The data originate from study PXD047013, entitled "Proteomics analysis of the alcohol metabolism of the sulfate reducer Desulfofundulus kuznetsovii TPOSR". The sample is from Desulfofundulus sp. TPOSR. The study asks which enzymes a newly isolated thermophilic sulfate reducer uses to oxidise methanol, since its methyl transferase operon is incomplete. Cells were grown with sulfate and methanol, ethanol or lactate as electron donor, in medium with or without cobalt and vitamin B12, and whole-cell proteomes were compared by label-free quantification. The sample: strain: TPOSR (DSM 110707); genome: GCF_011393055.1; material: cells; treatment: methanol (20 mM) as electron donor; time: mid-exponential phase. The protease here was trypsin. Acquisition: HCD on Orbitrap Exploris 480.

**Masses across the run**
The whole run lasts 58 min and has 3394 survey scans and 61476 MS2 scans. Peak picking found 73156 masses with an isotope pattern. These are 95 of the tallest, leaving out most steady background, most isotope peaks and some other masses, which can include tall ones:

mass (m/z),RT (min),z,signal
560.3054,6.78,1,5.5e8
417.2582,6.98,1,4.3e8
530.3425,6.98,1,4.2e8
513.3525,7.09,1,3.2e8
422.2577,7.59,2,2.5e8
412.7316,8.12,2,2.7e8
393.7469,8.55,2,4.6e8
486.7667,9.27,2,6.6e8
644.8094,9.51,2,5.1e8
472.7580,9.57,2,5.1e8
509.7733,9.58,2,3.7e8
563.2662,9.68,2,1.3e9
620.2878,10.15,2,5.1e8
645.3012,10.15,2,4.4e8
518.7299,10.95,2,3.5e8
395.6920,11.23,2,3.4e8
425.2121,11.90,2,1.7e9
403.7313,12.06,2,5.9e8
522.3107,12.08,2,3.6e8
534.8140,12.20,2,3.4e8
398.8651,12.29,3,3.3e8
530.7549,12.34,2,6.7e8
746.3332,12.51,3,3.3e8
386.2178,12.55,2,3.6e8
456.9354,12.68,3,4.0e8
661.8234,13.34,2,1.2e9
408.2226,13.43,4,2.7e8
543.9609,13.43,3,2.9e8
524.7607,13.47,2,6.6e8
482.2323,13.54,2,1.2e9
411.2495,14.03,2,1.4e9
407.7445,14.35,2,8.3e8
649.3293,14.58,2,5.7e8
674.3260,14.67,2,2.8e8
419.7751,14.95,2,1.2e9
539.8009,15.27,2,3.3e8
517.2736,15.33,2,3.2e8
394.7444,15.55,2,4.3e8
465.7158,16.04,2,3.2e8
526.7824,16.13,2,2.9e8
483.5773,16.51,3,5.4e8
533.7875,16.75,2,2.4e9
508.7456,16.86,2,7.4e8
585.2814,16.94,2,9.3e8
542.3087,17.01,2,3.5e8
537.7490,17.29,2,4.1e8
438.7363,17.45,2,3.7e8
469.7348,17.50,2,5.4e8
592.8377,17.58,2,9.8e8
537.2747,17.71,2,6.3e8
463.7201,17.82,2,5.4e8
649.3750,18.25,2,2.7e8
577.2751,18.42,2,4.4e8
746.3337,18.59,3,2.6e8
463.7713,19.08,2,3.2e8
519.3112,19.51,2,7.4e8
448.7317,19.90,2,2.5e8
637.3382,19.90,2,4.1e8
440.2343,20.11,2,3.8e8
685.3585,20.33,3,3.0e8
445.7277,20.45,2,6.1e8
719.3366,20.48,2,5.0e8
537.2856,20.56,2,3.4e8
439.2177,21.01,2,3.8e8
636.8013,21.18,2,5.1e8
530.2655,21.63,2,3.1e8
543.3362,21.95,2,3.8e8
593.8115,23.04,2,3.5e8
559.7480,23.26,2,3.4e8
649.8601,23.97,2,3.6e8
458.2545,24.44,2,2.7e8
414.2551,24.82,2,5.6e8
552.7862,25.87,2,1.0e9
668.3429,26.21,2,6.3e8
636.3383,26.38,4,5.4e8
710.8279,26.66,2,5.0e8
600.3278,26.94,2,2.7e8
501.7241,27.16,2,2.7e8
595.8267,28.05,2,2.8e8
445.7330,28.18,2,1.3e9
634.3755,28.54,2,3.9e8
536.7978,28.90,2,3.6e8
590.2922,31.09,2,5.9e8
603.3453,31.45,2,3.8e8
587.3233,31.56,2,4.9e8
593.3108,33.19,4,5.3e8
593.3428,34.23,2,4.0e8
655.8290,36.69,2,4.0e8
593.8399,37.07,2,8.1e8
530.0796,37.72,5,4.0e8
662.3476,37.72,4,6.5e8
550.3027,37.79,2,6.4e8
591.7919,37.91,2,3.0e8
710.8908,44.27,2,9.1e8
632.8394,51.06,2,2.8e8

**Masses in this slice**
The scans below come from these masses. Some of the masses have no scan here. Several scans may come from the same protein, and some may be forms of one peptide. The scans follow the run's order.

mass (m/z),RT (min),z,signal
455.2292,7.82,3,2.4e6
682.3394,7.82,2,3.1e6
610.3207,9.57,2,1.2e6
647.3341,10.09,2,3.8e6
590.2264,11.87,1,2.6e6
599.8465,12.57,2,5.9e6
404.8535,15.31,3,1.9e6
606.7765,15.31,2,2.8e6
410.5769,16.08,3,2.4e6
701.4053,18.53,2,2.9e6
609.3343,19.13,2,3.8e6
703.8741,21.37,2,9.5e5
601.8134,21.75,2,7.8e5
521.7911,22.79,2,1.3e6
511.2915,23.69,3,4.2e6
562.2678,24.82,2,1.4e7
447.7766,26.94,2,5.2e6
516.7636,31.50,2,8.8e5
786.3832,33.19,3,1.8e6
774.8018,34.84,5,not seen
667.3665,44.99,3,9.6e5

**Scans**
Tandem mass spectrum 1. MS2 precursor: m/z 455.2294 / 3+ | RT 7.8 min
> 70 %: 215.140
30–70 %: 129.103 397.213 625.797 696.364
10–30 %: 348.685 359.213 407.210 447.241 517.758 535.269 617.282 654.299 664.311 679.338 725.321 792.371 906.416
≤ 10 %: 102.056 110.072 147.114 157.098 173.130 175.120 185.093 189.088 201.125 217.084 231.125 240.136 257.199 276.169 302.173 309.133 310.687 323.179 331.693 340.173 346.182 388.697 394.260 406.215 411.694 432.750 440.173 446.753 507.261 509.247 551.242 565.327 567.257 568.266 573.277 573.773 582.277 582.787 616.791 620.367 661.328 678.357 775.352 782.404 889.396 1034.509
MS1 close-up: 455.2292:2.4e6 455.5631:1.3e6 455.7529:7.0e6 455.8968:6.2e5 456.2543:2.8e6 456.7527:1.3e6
Peak identities: y1 +R = 175.12, y2 +T = 276.17, y3 +M = 407.21, y4 +Q = 535.27, y5 +E = 664.31, y6 +Q = 792.37, y7 +N = 906.42, y8 +K = 1034.51, y8^2 = 517.76, y9^2 +E = 582.28, y10^2 +S = 625.80, b2 +IS = 201.13, y6-NH3 = 775.35, y7-NH3 = 889.40, y8-NH3^2 = 509.25, y9-H2O^2 = 573.28, y9-NH3^2 = 573.77, y10-H2O^2 = 616.79, y10-NH3^2 = 617.28, a2 = 173.13, a3 = 302.17, imm E = 102.06
Candidates: {"ISEKNQEQMTR": 0.99}
From: Uncharacterized protein involved in exopolysaccharide biosynthesis (SAMN02745219_03211, A0A1M6LQ02, Desulfofundulus thermosubterraneus)

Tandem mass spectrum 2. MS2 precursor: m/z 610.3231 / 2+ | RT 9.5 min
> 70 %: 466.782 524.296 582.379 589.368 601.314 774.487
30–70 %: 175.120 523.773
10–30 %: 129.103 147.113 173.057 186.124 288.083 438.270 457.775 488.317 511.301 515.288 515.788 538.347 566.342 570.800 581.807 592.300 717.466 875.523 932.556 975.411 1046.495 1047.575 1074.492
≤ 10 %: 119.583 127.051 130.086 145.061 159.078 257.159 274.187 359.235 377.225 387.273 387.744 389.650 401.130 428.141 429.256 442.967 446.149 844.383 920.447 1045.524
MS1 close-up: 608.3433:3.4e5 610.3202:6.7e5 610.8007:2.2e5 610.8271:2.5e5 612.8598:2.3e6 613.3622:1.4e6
Peak identities: y1 +R = 175.12, y2 +V = 274.19, y3 +L = 387.27, y4 +T = 488.32, y5 +T = 589.37, y6 +K = 717.47, y6^2 = 359.24, y7 +G = 774.49, y7^2 = 387.74, y8 +T = 875.52, y8^2 = 438.27, y9 +G = 932.56, y9^2 = 466.78, y10 +D = 1047.58, y10^2 = 524.30, y11^2 +D = 581.81, b2 +GD = 173.06, b3 +D = 288.08, b5 +GT = 446.15, b11 = 1045.52, y2-NH3 = 257.16, y9-H2O^2 = 457.78, y10-H2O^2 = 515.29, y10-NH3^2 = 515.79, b5-H2O = 428.14, a2 = 145.06, prec-H2O^2 = 601.31, int. GT = 159.08, int. GK = 186.12
Candidates: {"GDDGTGKTTLVR": 0.99}
From: Uncharacterized protein (SAMN02745219_02629, A0A1M6JJZ0, Desulfofundulus thermosubterraneus)

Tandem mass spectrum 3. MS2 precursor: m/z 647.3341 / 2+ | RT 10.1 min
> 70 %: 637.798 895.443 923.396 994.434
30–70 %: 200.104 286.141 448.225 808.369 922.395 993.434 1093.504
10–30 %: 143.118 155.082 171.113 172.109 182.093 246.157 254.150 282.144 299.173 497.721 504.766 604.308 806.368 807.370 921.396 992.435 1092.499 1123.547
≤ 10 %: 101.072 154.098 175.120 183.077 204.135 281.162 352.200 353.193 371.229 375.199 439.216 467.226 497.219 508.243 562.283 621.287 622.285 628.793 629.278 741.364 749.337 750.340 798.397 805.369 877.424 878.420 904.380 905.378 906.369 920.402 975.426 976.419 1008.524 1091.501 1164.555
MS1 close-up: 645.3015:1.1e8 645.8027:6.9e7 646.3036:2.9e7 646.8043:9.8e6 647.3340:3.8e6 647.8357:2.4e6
Peak identities: y2 +GK = 204.14, y6 = 604.31, y7 +H = 741.36, y8 +G = 798.40, y9 +P = 895.44, y9^2 = 448.23, y10 +L = 1008.52, y10^2 = 504.77, y11 +D = 1123.55, y11^2 = 562.28, b2 +AV = 171.11, b3 +D = 286.14, y9-H2O = 877.42, y9-NH3 = 878.42, y9-H2O^2 = 439.22, a2 = 143.12, imm Q = 101.07
Candidates: {"AVDLPGHGQSQGK": 0.99}
From: Pimeloyl-ACP methyl ester carboxylesterase (SAMN02745219_00895, A0A1M6DFB6, Desulfofundulus thermosubterraneus)

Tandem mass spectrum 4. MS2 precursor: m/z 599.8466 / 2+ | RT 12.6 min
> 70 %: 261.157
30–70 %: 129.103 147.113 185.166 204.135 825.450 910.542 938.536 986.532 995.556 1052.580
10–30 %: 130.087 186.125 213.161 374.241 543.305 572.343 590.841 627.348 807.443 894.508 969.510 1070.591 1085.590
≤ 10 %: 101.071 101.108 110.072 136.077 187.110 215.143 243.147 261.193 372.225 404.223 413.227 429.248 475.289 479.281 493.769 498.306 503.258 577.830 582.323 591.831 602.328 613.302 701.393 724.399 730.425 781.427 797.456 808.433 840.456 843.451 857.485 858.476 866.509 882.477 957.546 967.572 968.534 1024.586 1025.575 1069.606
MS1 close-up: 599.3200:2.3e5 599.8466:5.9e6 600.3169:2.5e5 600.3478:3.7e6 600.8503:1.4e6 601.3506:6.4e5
Peak identities: y1 +K = 147.11, y2 +G = 204.14, y3 +G = 261.16, y4 +I = 374.24, y5 +T = 475.29, y6 +P = 572.34, y7 +E = 701.39, y8 +R = 857.49, y8^2 = 429.25, y9 +E = 986.53, y9^2 = 493.77, y10 +V = 1085.59, y10^2 = 543.31, b2 +LV = 213.16, b4 +ER = 498.31, b5 +E = 627.35, b6 +P = 724.40, b7 +T = 825.45, b7^2 = 413.23, b8 +I = 938.54, b9 +G = 995.56, b10 +G = 1052.58, y1-H2O = 129.10, y1-NH3 = 130.09, y2-H2O = 186.13, y2-NH3 = 187.11, y3-H2O = 243.15, y8-NH3 = 840.46, y9-NH3 = 969.51, b7-H2O = 807.44, b7-H2O^2 = 404.22, a2 = 185.17, a7 = 797.46, a8 = 910.54, a10 = 1024.59, prec-H2O^2 = 590.84, imm K = 101.11
Candidates: {"LVEREPTIGGK": 0.99}
From: FAD-dependent oxidoreductase (GFC01_14055, A0A6N7ITI2, Desulfofundulus thermobenzoicus)

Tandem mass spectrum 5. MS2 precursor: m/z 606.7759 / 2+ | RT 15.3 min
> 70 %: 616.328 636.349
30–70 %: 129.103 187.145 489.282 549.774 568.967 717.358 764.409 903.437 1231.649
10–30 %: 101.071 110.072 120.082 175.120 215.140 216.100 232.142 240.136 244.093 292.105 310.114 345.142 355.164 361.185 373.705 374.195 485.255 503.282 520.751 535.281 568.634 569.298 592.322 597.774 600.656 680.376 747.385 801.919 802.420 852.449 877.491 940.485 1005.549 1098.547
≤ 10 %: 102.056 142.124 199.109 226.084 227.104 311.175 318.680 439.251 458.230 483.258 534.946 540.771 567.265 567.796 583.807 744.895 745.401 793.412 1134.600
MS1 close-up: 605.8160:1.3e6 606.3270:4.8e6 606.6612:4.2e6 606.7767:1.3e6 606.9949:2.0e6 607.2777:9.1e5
Peak identities: y1 +R = 175.12, y6 = 717.36, y7 +W = 903.44, y8^2 +H = 520.75, b3 +GDH = 310.11, b3-H2O = 292.11, prec-H2O^2 = 597.77, imm E = 102.06, imm H = 110.07
Candidates: {"GDHWNEEGLR": 0.75}
From: Uncharacterized protein (SAMN02745219_02629, A0A1M6JJZ0, Desulfofundulus thermosubterraneus), if the peptide is right

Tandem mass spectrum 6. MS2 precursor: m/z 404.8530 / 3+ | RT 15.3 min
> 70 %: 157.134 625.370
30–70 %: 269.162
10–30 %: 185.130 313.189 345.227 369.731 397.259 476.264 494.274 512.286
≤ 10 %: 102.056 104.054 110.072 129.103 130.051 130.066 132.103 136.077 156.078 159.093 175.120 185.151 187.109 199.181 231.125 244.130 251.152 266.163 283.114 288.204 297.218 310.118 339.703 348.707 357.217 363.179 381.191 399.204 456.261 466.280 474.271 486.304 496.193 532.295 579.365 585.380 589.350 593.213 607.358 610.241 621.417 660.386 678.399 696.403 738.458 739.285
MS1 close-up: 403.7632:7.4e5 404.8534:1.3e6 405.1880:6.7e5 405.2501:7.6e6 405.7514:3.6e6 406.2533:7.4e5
Peak identities: y1 +R = 175.12, y2 +L = 288.20, y3 +G = 345.23, y4 +E = 474.27, b3 +GDH = 310.12, b4 +W = 496.19, b5 +N = 610.24, b6 +E = 739.29, y4-H2O = 456.26, b5-NH3 = 593.21, imm E = 102.06, imm H = 110.07, imm W = 159.09
Candidates: {"GDHWNEEGLR": 0.90}
From: Uncharacterized protein (SAMN02745219_02629, A0A1M6JJZ0, Desulfofundulus thermosubterraneus)

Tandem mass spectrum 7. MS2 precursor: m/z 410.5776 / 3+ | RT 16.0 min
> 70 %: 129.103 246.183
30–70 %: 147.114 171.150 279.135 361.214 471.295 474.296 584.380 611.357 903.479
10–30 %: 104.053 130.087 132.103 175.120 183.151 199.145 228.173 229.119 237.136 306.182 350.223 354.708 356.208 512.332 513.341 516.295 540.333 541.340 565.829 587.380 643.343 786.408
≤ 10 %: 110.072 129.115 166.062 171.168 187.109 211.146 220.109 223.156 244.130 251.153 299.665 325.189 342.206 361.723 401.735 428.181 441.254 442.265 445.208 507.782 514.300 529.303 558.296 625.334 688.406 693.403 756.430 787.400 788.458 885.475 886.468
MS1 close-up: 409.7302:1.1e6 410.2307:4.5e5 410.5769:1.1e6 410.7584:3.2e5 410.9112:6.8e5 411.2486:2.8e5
Peak identities: y1 +K = 147.11, y2 +V = 246.18, y3 +D = 361.21, y4 +I = 474.30, y5 +L = 587.38, y7 +SN = 788.46, y8 +D = 903.48, y9^2 +K = 516.30, y10^2 +V = 565.83, b2 +VV = 199.15, b4 +KD = 442.27, b5 +S = 529.30, b6 +N = 643.34, b7 +L = 756.43, y1-H2O = 129.10, y1-NH3 = 130.09, y2-H2O = 228.17, y6-H2O^2 = 342.21, y8-H2O = 885.48, y9-NH3^2 = 507.78, b6-H2O = 625.33, a2 = 171.15, int. ID = 229.12, int. KD = 244.13, int. KDSN = 445.21
Candidates: {"VVKDSNLIDVK": 0.99}
From: Uncharacterized protein involved in exopolysaccharide biosynthesis (SAMN02745219_03211, A0A1M6LQ02, Desulfofundulus thermosubterraneus)

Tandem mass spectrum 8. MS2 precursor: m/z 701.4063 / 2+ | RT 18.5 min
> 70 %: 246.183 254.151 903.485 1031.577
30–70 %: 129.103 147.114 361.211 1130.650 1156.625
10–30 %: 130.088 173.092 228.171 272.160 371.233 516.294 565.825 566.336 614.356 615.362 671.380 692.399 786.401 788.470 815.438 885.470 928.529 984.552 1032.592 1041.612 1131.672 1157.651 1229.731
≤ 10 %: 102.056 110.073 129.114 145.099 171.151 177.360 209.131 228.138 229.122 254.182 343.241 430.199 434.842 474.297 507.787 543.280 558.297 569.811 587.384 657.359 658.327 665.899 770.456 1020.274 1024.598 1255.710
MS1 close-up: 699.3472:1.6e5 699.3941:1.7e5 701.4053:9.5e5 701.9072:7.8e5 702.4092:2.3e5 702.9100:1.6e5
Relative to scan 7, the neutral mass is about 172.09 Da heavier. The peaks in common include that scan's y2, y3, y4, y5, y7, y8, y9^2 and y10^2. Shifted by that mass: that scan's b2 to 371.23 (b4 here), b4 to 614.36 (b6 here), b6 to 815.44 (b8 here), b7 to 928.53 (b9 here).
Peak identities: y1 +K = 147.11, y2 +V = 246.18, y3 +D = 361.21, y4 +I = 474.30, y5 +L = 587.38, y7 +SN = 788.47, y8 +D = 903.49, y9 +K = 1031.58, y9^2 = 516.29, y10 +V = 1130.65, y10^2 = 565.83, y11 +V = 1229.73, y11^2 = 615.36, y12^2 +T = 665.90, b2 +AT = 173.09, b3 +V = 272.16, b4 +V = 371.23, b6 +KD = 614.36, b8 +SN = 815.44, b9 +L = 928.53, b10 +I = 1041.61, b11 +D = 1156.63, b12 +V = 1255.71, y1-H2O = 129.10, y1-NH3 = 130.09, y2-H2O = 228.17, y7-H2O = 770.46, y8-H2O = 885.47, y9-NH3^2 = 507.79, y12-NH3^2 = 657.36, b3-H2O = 254.15, b11-H2O^2 = 569.81, a2 = 145.10, prec-H2O^2 = 692.40, int. NL = 228.14, int. DSNL = 430.20
Candidates: {"ATVVKDSNLIDVK": 0.99}
From: Uncharacterized protein involved in exopolysaccharide biosynthesis (SAMN02745219_03211, A0A1M6LQ02, Desulfofundulus thermosubterraneus)

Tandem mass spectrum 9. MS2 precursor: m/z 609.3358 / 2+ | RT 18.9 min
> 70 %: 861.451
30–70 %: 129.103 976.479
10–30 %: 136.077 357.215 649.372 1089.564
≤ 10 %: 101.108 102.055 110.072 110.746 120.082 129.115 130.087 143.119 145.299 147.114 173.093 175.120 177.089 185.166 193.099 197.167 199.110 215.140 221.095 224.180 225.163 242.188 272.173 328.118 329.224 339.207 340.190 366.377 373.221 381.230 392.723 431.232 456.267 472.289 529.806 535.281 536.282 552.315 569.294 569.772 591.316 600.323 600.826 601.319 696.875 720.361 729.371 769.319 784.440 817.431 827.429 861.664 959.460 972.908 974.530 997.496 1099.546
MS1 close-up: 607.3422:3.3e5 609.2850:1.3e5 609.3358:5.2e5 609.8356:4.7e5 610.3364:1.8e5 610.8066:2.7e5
Peak identities: y1 +R = 175.12, y2 +P = 272.17, y3 +T = 373.22, y4 +Y = 536.28, y5 +L = 649.37, y7 +PD = 861.45, y7^2 = 431.23, y8 +D = 976.48, y9 +L = 1089.56, b2 +KL = 242.19, b3 +D = 357.22, b5 +PD = 569.29, y8-NH3 = 959.46, b2-H2O = 224.18, b2-NH3 = 225.16, b3-H2O = 339.21, b3-NH3 = 340.19, b7-H2O = 827.43, a1 = 101.11, a3 = 329.22, prec-H2O^2 = 600.32, prec-NH3^2 = 600.83, int. TP = 199.11, int. DPD = 328.12, imm R = 129.12, imm Y = 136.08
Candidates: {"KLDPDLYTPR": 0.99}
From: Uncharacterized protein involved in exopolysaccharide biosynthesis (SAMN02745219_03211, A0A1M6LQ02, Desulfofundulus thermosubterraneus)

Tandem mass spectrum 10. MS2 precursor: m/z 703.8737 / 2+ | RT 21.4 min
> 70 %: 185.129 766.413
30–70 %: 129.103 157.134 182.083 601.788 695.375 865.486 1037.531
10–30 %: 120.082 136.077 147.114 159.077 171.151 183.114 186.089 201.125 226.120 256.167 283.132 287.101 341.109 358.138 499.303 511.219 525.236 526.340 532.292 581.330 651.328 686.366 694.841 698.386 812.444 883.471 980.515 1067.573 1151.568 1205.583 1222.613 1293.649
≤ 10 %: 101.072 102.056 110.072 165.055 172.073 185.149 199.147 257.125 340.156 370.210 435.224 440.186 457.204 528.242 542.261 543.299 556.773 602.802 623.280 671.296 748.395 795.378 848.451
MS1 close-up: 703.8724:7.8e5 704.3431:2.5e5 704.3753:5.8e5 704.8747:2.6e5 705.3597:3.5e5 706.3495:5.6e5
Peak identities: y1 +Y = 182.08, y2 +T = 283.13, y3 +G = 340.16, y5 +KI = 581.33, y6 +N = 695.38, y7 +A = 766.41, y8 +V = 865.49, y9 +D = 980.52, y10 +G = 1037.53, y11 +N = 1151.57, y12 +A = 1222.61, y13 +A = 1293.65, b2 +IA = 185.13, b3 +A = 256.17, b4 +N = 370.21, b6 +GD = 542.26, b11 = 1067.57, y4-H2O = 435.22, y7-H2O = 748.40, y8-NH3 = 848.45, y12-NH3 = 1205.58, y12-H2O^2 = 602.80, b6-NH3 = 525.24, a2 = 157.13, int. GT = 159.08, int. NG = 172.07, int. AN = 186.09, int. AAN = 257.13, int. NGD = 287.10, int. ANGD = 358.14, imm Y = 136.08
Candidates: {"IAANGDVANKIGTY": 0.99}
From: Methylthioribose-1-phosphate isomerase (mtnA, A0A6N7INX9, Desulfofundulus thermobenzoicus)

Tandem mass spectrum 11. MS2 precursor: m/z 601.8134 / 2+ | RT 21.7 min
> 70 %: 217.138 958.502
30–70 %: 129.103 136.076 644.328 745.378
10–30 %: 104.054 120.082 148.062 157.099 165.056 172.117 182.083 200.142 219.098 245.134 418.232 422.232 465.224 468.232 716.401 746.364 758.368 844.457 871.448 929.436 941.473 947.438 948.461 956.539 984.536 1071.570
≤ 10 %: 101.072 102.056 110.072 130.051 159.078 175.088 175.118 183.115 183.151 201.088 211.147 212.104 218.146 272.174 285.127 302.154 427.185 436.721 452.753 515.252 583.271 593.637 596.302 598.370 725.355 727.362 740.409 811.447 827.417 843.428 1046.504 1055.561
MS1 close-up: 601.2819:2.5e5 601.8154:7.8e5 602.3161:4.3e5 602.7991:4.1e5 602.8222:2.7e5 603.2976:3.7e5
Peak identities: y1 +E = 148.06, y2 +A = 219.10, y6 = 716.40, y7 +Q = 844.46, y8 +N = 958.50, b2 +MI = 245.13, b6 = 758.37, b7 +I = 871.45, b8 +L = 984.54, b9 +A = 1055.56, y1-H2O = 130.05, y2-H2O = 201.09, y8-NH3 = 941.47, a2 = 217.14, a8 = 956.54, imm Q = 101.07, imm E = 102.06, imm M = 104.05
Candidates: {"MINQDRILAE": 0.90}
From: Peptidase T-like protein (SAMN02745219_02233, A0A1M6I7I3, Desulfofundulus thermosubterraneus)

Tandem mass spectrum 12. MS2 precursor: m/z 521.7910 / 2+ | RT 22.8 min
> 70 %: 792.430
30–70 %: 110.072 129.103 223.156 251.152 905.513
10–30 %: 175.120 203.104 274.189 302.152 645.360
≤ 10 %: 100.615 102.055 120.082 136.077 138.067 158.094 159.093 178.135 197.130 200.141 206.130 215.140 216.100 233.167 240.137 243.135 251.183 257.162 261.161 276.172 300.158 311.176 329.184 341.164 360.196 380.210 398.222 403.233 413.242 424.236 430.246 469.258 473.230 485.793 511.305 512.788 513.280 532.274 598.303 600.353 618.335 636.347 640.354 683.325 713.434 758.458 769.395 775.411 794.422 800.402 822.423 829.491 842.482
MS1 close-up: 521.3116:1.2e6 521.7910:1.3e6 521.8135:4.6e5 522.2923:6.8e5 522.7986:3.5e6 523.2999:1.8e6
Peak identities: y1 +R = 175.12, y2 +V = 274.19, y3 +E = 403.23, y4 +E = 532.27, y5 +L = 645.36, y6 +F = 792.43, y7 +L = 905.51, b2 +HL = 251.15, b3 +F = 398.22, b4 +L = 511.31, b5 +E = 640.35, b6 +E = 769.40, y1-NH3 = 158.09, y2-NH3 = 257.16, y6-NH3 = 775.41, b3-H2O = 380.21, a2 = 223.16, prec-H2O^2 = 512.79, prec-NH3^2 = 513.28, int. LE-CO = 215.14, int. LF-CO = 233.17, int. LE = 243.14, int. LF = 261.16, imm E = 102.06, imm H = 110.07, imm F = 120.08
Candidates: {"HLFLEEVR": 0.99}
From: Uncharacterized protein (SAMN02745219_02629, A0A1M6JJZ0, Desulfofundulus thermosubterraneus)

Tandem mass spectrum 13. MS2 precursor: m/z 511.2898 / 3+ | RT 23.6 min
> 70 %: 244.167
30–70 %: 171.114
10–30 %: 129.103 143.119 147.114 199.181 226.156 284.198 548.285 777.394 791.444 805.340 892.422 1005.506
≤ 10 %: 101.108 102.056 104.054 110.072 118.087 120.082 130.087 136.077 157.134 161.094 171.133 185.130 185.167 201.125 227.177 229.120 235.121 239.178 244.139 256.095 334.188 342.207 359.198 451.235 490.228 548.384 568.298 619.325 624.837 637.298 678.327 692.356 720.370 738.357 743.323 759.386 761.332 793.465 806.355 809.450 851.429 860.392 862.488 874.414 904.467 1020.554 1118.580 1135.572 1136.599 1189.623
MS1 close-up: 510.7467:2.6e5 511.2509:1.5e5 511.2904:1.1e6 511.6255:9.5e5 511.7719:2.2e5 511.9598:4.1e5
Peak identities: y1 +K = 147.11, y2 +P = 244.17, y3 +D = 359.20, y7 = 791.44, y8 +A = 862.49, y10 +GT = 1020.55, y11 +D = 1135.57, y11^2 = 568.30, y12^2 +L = 624.84, b2 +VA = 171.11, b3 +L = 284.20, y1-H2O = 129.10, y1-NH3 = 130.09, y2-H2O = 226.16, a2 = 143.12, int. AL-CO = 157.13, int. AL = 185.13, int. LL-CO = 199.18, int. LD-CO = 201.13, int. LL = 227.18, int. LD = 229.12, int. PH = 235.12, int. PHV = 334.19, int. LLD = 342.21, int. HVVD = 451.24, int. PHVVD = 548.29, imm K = 101.11, imm H = 110.07
Candidates: {"VALLDGTAPHVVDPK": 0.99}
From: Uncharacterized protein (SAMN02745219_02629, A0A1M6JJZ0, Desulfofundulus thermosubterraneus)

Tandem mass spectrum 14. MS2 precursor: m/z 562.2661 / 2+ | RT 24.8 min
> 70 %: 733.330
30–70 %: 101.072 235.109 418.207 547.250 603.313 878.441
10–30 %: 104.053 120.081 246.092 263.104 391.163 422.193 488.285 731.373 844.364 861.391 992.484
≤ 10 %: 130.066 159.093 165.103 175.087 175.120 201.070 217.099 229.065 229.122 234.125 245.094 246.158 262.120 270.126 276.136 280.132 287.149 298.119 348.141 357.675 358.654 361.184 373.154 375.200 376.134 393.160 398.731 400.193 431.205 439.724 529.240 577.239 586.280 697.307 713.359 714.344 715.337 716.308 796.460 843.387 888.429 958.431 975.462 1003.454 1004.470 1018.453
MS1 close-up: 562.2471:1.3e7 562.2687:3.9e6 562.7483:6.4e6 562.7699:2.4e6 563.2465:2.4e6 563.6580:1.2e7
Peak identities: y1 +R = 175.12, y2 +A = 246.16, y3 +E = 375.20, y4 +I = 488.29, y5 +D = 603.31, y6 +Q = 731.37, y7 +F = 878.44, y7^2 = 439.72, y8 +N = 992.48, b2 +MN = 246.09, b3 +F = 393.16, y6-H2O = 713.36, y6-NH3 = 714.34, y6-NH3^2 = 357.68, y8-NH3 = 975.46, b2-NH3 = 229.07, b3-NH3 = 376.13, int. FQD = 391.16, imm Q = 101.07, imm M = 104.05, imm F = 120.08
Candidates: {"MNFQDIEAR": 0.99}
From: Uncharacterized protein (SAMN02745219_02629, A0A1M6JJZ0, Desulfofundulus thermosubterraneus)

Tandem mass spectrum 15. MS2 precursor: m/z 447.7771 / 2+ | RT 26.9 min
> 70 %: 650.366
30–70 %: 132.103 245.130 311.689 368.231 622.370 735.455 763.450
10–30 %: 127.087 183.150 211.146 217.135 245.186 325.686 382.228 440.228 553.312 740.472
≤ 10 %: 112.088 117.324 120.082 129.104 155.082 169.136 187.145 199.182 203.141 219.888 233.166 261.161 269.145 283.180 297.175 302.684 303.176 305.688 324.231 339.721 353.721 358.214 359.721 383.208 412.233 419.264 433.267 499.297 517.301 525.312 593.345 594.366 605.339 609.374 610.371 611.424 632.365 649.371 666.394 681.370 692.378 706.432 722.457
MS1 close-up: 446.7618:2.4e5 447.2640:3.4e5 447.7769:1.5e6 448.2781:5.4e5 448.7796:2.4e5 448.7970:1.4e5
Peak identities: y1 +L = 132.10, y2 +L = 245.19, y5 +RPL = 611.42, y6 +E = 740.47, y7^2 +P = 419.26, b2 +GP = 155.08, b4 +ER = 440.23, b5^2 +P = 269.15, b6 +L = 650.37, b6^2 = 325.69, b7 +L = 763.45, b7^2 = 382.23, y6-H2O = 722.46, a2 = 127.09, a4 = 412.23, a6 = 622.37, a7 = 735.46, int. PL-CO = 183.15, int. PL = 211.15, int. PLL = 324.23, int. PER = 383.21, int. PERPL = 593.35, int. PERPLL = 706.43, imm R-NH3 = 112.09
Candidates: {"GPERPLLL": 0.99}
From: Peptidase T-like protein (SAMN02745219_02233, A0A1M6I7I3, Desulfofundulus thermosubterraneus)

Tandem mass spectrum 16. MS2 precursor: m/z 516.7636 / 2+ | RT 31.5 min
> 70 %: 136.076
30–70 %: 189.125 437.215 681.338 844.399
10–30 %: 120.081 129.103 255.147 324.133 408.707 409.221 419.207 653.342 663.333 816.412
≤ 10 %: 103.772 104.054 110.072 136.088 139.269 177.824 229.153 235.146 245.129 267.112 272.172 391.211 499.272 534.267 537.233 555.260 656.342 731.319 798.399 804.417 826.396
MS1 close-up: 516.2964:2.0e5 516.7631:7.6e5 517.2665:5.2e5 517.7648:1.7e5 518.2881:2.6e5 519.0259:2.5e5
Peak identities: y2 +VA = 189.13, b2 +EH = 267.11, b3 +G = 324.13, b4 +L = 437.22, b5 +P = 534.27, b6 +F = 681.34, b7 +Y = 844.40, b4-H2O = 419.21, b6-H2O = 663.33, b7-H2O = 826.40, a4 = 409.22, a6 = 653.34, a7 = 816.41, int. PF = 245.13, imm H = 110.07, imm F = 120.08, imm Y = 136.08
Candidates: {"EHGLPFYVA": 0.99}
From: Methylthioribose-1-phosphate isomerase (mtnA, A0A6N7INX9, Desulfofundulus thermobenzoicus)

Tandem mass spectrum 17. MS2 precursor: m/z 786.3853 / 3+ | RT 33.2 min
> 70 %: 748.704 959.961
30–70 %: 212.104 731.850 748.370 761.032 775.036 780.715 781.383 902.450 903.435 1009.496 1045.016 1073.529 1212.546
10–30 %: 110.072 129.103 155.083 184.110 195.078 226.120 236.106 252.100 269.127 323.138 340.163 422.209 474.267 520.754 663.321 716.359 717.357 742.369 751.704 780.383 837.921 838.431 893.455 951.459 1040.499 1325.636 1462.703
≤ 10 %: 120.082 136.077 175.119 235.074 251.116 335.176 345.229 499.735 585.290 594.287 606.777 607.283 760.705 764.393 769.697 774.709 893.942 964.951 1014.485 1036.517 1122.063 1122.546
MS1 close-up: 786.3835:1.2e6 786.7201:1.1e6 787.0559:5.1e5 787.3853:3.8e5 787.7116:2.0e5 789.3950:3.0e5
Compared with scan 6, the neutral mass is about 1144.60 Da heavier. Recurring here: scan 6's y1, y3 and y4.
Peak identities: y1 +R = 175.12, y3 +GL = 345.23, y4 +E = 474.27, y6 +NE = 717.36, y7 +W = 903.44, y8 +H = 1040.50, y8^2 = 520.75, y10 +GD = 1212.55, y10^2 = 606.78, y11 +L = 1325.64, y11^2 = 663.32, y12 +H = 1462.70, y12^2 = 731.85, y13^2 +V = 781.38, y14^2 +I = 837.92, y15^2 +E = 902.45, y16^2 +D = 959.96, y17^2 +V = 1009.50, y18^2 +A = 1045.02, y19^2 +G = 1073.53, y20^2 +P = 1122.06, y20^3 = 748.37, b2 +NP = 212.10, b3 +G = 269.13, b4 +A = 340.16, y15-NH3^2 = 893.94, y16-NH3^2 = 951.46, b2-NH3 = 195.08, b3-H2O = 251.12, b3-NH3 = 252.10, b4-NH3 = 323.14, b5-NH3 = 422.21, a2 = 184.11, prec-H2O^3 = 780.38, prec-NH3^3 = 780.72, int. PG = 155.08, int. PGA = 226.12, imm H = 110.07, y10^2 13C = 607.28, y20^3 13C = 748.70
Candidates: {"NPGAVDEIVHLGDHWNEEGLR": 0.99}
From: Uncharacterized protein (SAMN02745219_02629, A0A1M6JJZ0, Desulfofundulus thermosubterraneus)

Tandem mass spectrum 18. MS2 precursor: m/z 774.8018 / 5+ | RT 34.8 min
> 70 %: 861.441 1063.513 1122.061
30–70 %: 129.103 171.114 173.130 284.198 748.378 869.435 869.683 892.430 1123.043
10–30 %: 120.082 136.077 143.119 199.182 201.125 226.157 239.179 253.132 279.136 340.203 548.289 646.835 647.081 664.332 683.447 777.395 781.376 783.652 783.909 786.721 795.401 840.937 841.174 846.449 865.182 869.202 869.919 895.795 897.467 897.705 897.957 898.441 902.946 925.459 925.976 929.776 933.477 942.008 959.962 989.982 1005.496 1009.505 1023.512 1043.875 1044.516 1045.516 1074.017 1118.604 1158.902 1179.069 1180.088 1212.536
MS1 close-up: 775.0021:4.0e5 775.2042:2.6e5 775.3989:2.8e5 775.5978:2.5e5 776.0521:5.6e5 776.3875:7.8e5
Compared with scan 17, the neutral mass is about 1512.84 Da heavier. Shared peaks include that scan's y10, y13^2, y16^2, y17^2, y20^2 and y20^3.
Peak identities: y10 = 1212.54, y13^2 +VHL = 781.38, y16^2 +DEI = 959.96, y17^2 +V = 1009.51, y20^2 +PGA = 1122.06, y20^3 = 748.38, y21^2 +N = 1179.07, y23^3 +PK = 861.44, y28^3 = 1043.88, b2 +VA = 171.11, b3 +L = 284.20, a2 = 143.12, int. PKN = 340.20, int. PHVVD = 548.29
Candidates: {"VALLDGTAPHVVDPKNPGAVDEIVHLGDHWNEEGLR": 0.90}
From: Uncharacterized protein (SAMN02745219_02629, A0A1M6JJZ0, Desulfofundulus thermosubterraneus)

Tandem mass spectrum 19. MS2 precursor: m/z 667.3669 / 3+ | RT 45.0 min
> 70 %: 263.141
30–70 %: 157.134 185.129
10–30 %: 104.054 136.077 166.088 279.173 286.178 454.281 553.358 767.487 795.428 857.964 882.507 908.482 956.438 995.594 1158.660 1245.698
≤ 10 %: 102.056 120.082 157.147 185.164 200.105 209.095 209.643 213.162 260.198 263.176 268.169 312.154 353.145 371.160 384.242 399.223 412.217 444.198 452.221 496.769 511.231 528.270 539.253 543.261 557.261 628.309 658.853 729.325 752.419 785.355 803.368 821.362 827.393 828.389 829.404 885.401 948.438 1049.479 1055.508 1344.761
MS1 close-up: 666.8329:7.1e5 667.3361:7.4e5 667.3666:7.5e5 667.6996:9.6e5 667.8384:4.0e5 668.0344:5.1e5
Peak identities: y2 +LK = 260.20, y4 +GH = 454.28, y5 +V = 553.36, y7 +TI = 767.49, y7^2 = 384.24, y8 +D = 882.51, y9 +L = 995.59, y10 +Y = 1158.66, y11 +S = 1245.70, y12 +V = 1344.76, y16^2 = 857.96, y17^2 +T = 908.48, b2 +AI = 185.13, b3 +T = 286.18, b3-H2O = 268.17, a2 = 157.13, int. IV-CO = 185.16, int. IV = 213.16, int. TPDG = 371.16, int. PDGTVS = 557.26, imm Y = 136.08
Candidates: {"AITPDGTVSYLDTIVGHLK": 0.99}
From: Uncharacterized protein (SAMN02745219_02629, A0A1M6JJZ0, Desulfofundulus thermosubterraneus)

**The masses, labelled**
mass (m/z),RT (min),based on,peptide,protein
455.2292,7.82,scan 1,ISEKNQEQMTR,Uncharacterized protein involved in exopolysaccharide biosynthesis (A0A1M6LQ02)
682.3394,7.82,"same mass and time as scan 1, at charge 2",ISEKNQEQMTR,Uncharacterized protein involved in exopolysaccharide biosynthesis (A0A1M6LQ02)
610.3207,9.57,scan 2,GDDGTGKTTLVR,Uncharacterized protein (A0A1M6JJZ0)
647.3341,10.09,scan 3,AVDLPGHGQSQGK,Pimeloyl-ACP methyl ester carboxylesterase (A0A1M6DFB6)
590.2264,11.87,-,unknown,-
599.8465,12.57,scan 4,LVEREPTIGGK,FAD-dependent oxidoreductase (A0A6N7ITI2)
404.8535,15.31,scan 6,GDHWNEEGLR,Uncharacterized protein (A0A1M6JJZ0)
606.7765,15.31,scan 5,GDHWNEEGLR (uncertain),"Uncharacterized protein (A0A1M6JJZ0), if the peptide is right"
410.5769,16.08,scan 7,VVKDSNLIDVK,Uncharacterized protein involved in exopolysaccharide biosynthesis (A0A1M6LQ02)
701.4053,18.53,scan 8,ATVVKDSNLIDVK,Uncharacterized protein involved in exopolysaccharide biosynthesis (A0A1M6LQ02)
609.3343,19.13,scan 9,KLDPDLYTPR,Uncharacterized protein involved in exopolysaccharide biosynthesis (A0A1M6LQ02)
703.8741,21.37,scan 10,IAANGDVANKIGTY,mtnA
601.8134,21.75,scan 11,MINQDRILAE,Peptidase T-like protein (A0A1M6I7I3)
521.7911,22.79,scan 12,HLFLEEVR,Uncharacterized protein (A0A1M6JJZ0)
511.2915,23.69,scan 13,VALLDGTAPHVVDPK,Uncharacterized protein (A0A1M6JJZ0)
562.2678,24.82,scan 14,MNFQDIEAR,Uncharacterized protein (A0A1M6JJZ0)
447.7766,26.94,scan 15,GPERPLLL,Peptidase T-like protein (A0A1M6I7I3)
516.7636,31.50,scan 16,EHGLPFYVA,mtnA
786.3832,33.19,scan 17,NPGAVDEIVHLGDHWNEEGLR,Uncharacterized protein (A0A1M6JJZ0)
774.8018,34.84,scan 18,VALLDGTAPHVVDPKNPGAVDEIVHLGDHWNEEGLR,Uncharacterized protein (A0A1M6JJZ0)
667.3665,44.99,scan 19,AITPDGTVSYLDTIVGHLK,Uncharacterized protein (A0A1M6JJZ0)

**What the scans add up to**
- Scans 1, 7, 8 and 9: 4 peptides of Uncharacterized protein involved in exopolysaccharide biosynthesis (SAMN02745219_03211, A0A1M6LQ02, Desulfofundulus thermosubterraneus). These scans cover residues 121-130, 138-150 and 174-184 of its 453 residues.
- Scans 2, 6, 12, 13, 14, 17, 18 and 19: 8 peptides of Uncharacterized protein (SAMN02745219_02629, A0A1M6JJZ0, Desulfofundulus thermosubterraneus). These scans cover residues 85-120, 148-155, 200-218, 225-236 and 345-353 of its 371 residues. Scan 5 may belong here too.
- Scans 10 and 16: 2 peptides of Methylthioribose-1-phosphate isomerase (mtnA, A0A6N7INX9, Desulfofundulus thermobenzoicus). These scans cover residues 237-250 and 258-266 of its 345 residues.
- Scans 11 and 15: 2 peptides of Peptidase T-like protein (SAMN02745219_02233, A0A1M6I7I3, Desulfofundulus thermosubterraneus). These scans cover residues 1-10 and 66-73 of its 371 residues.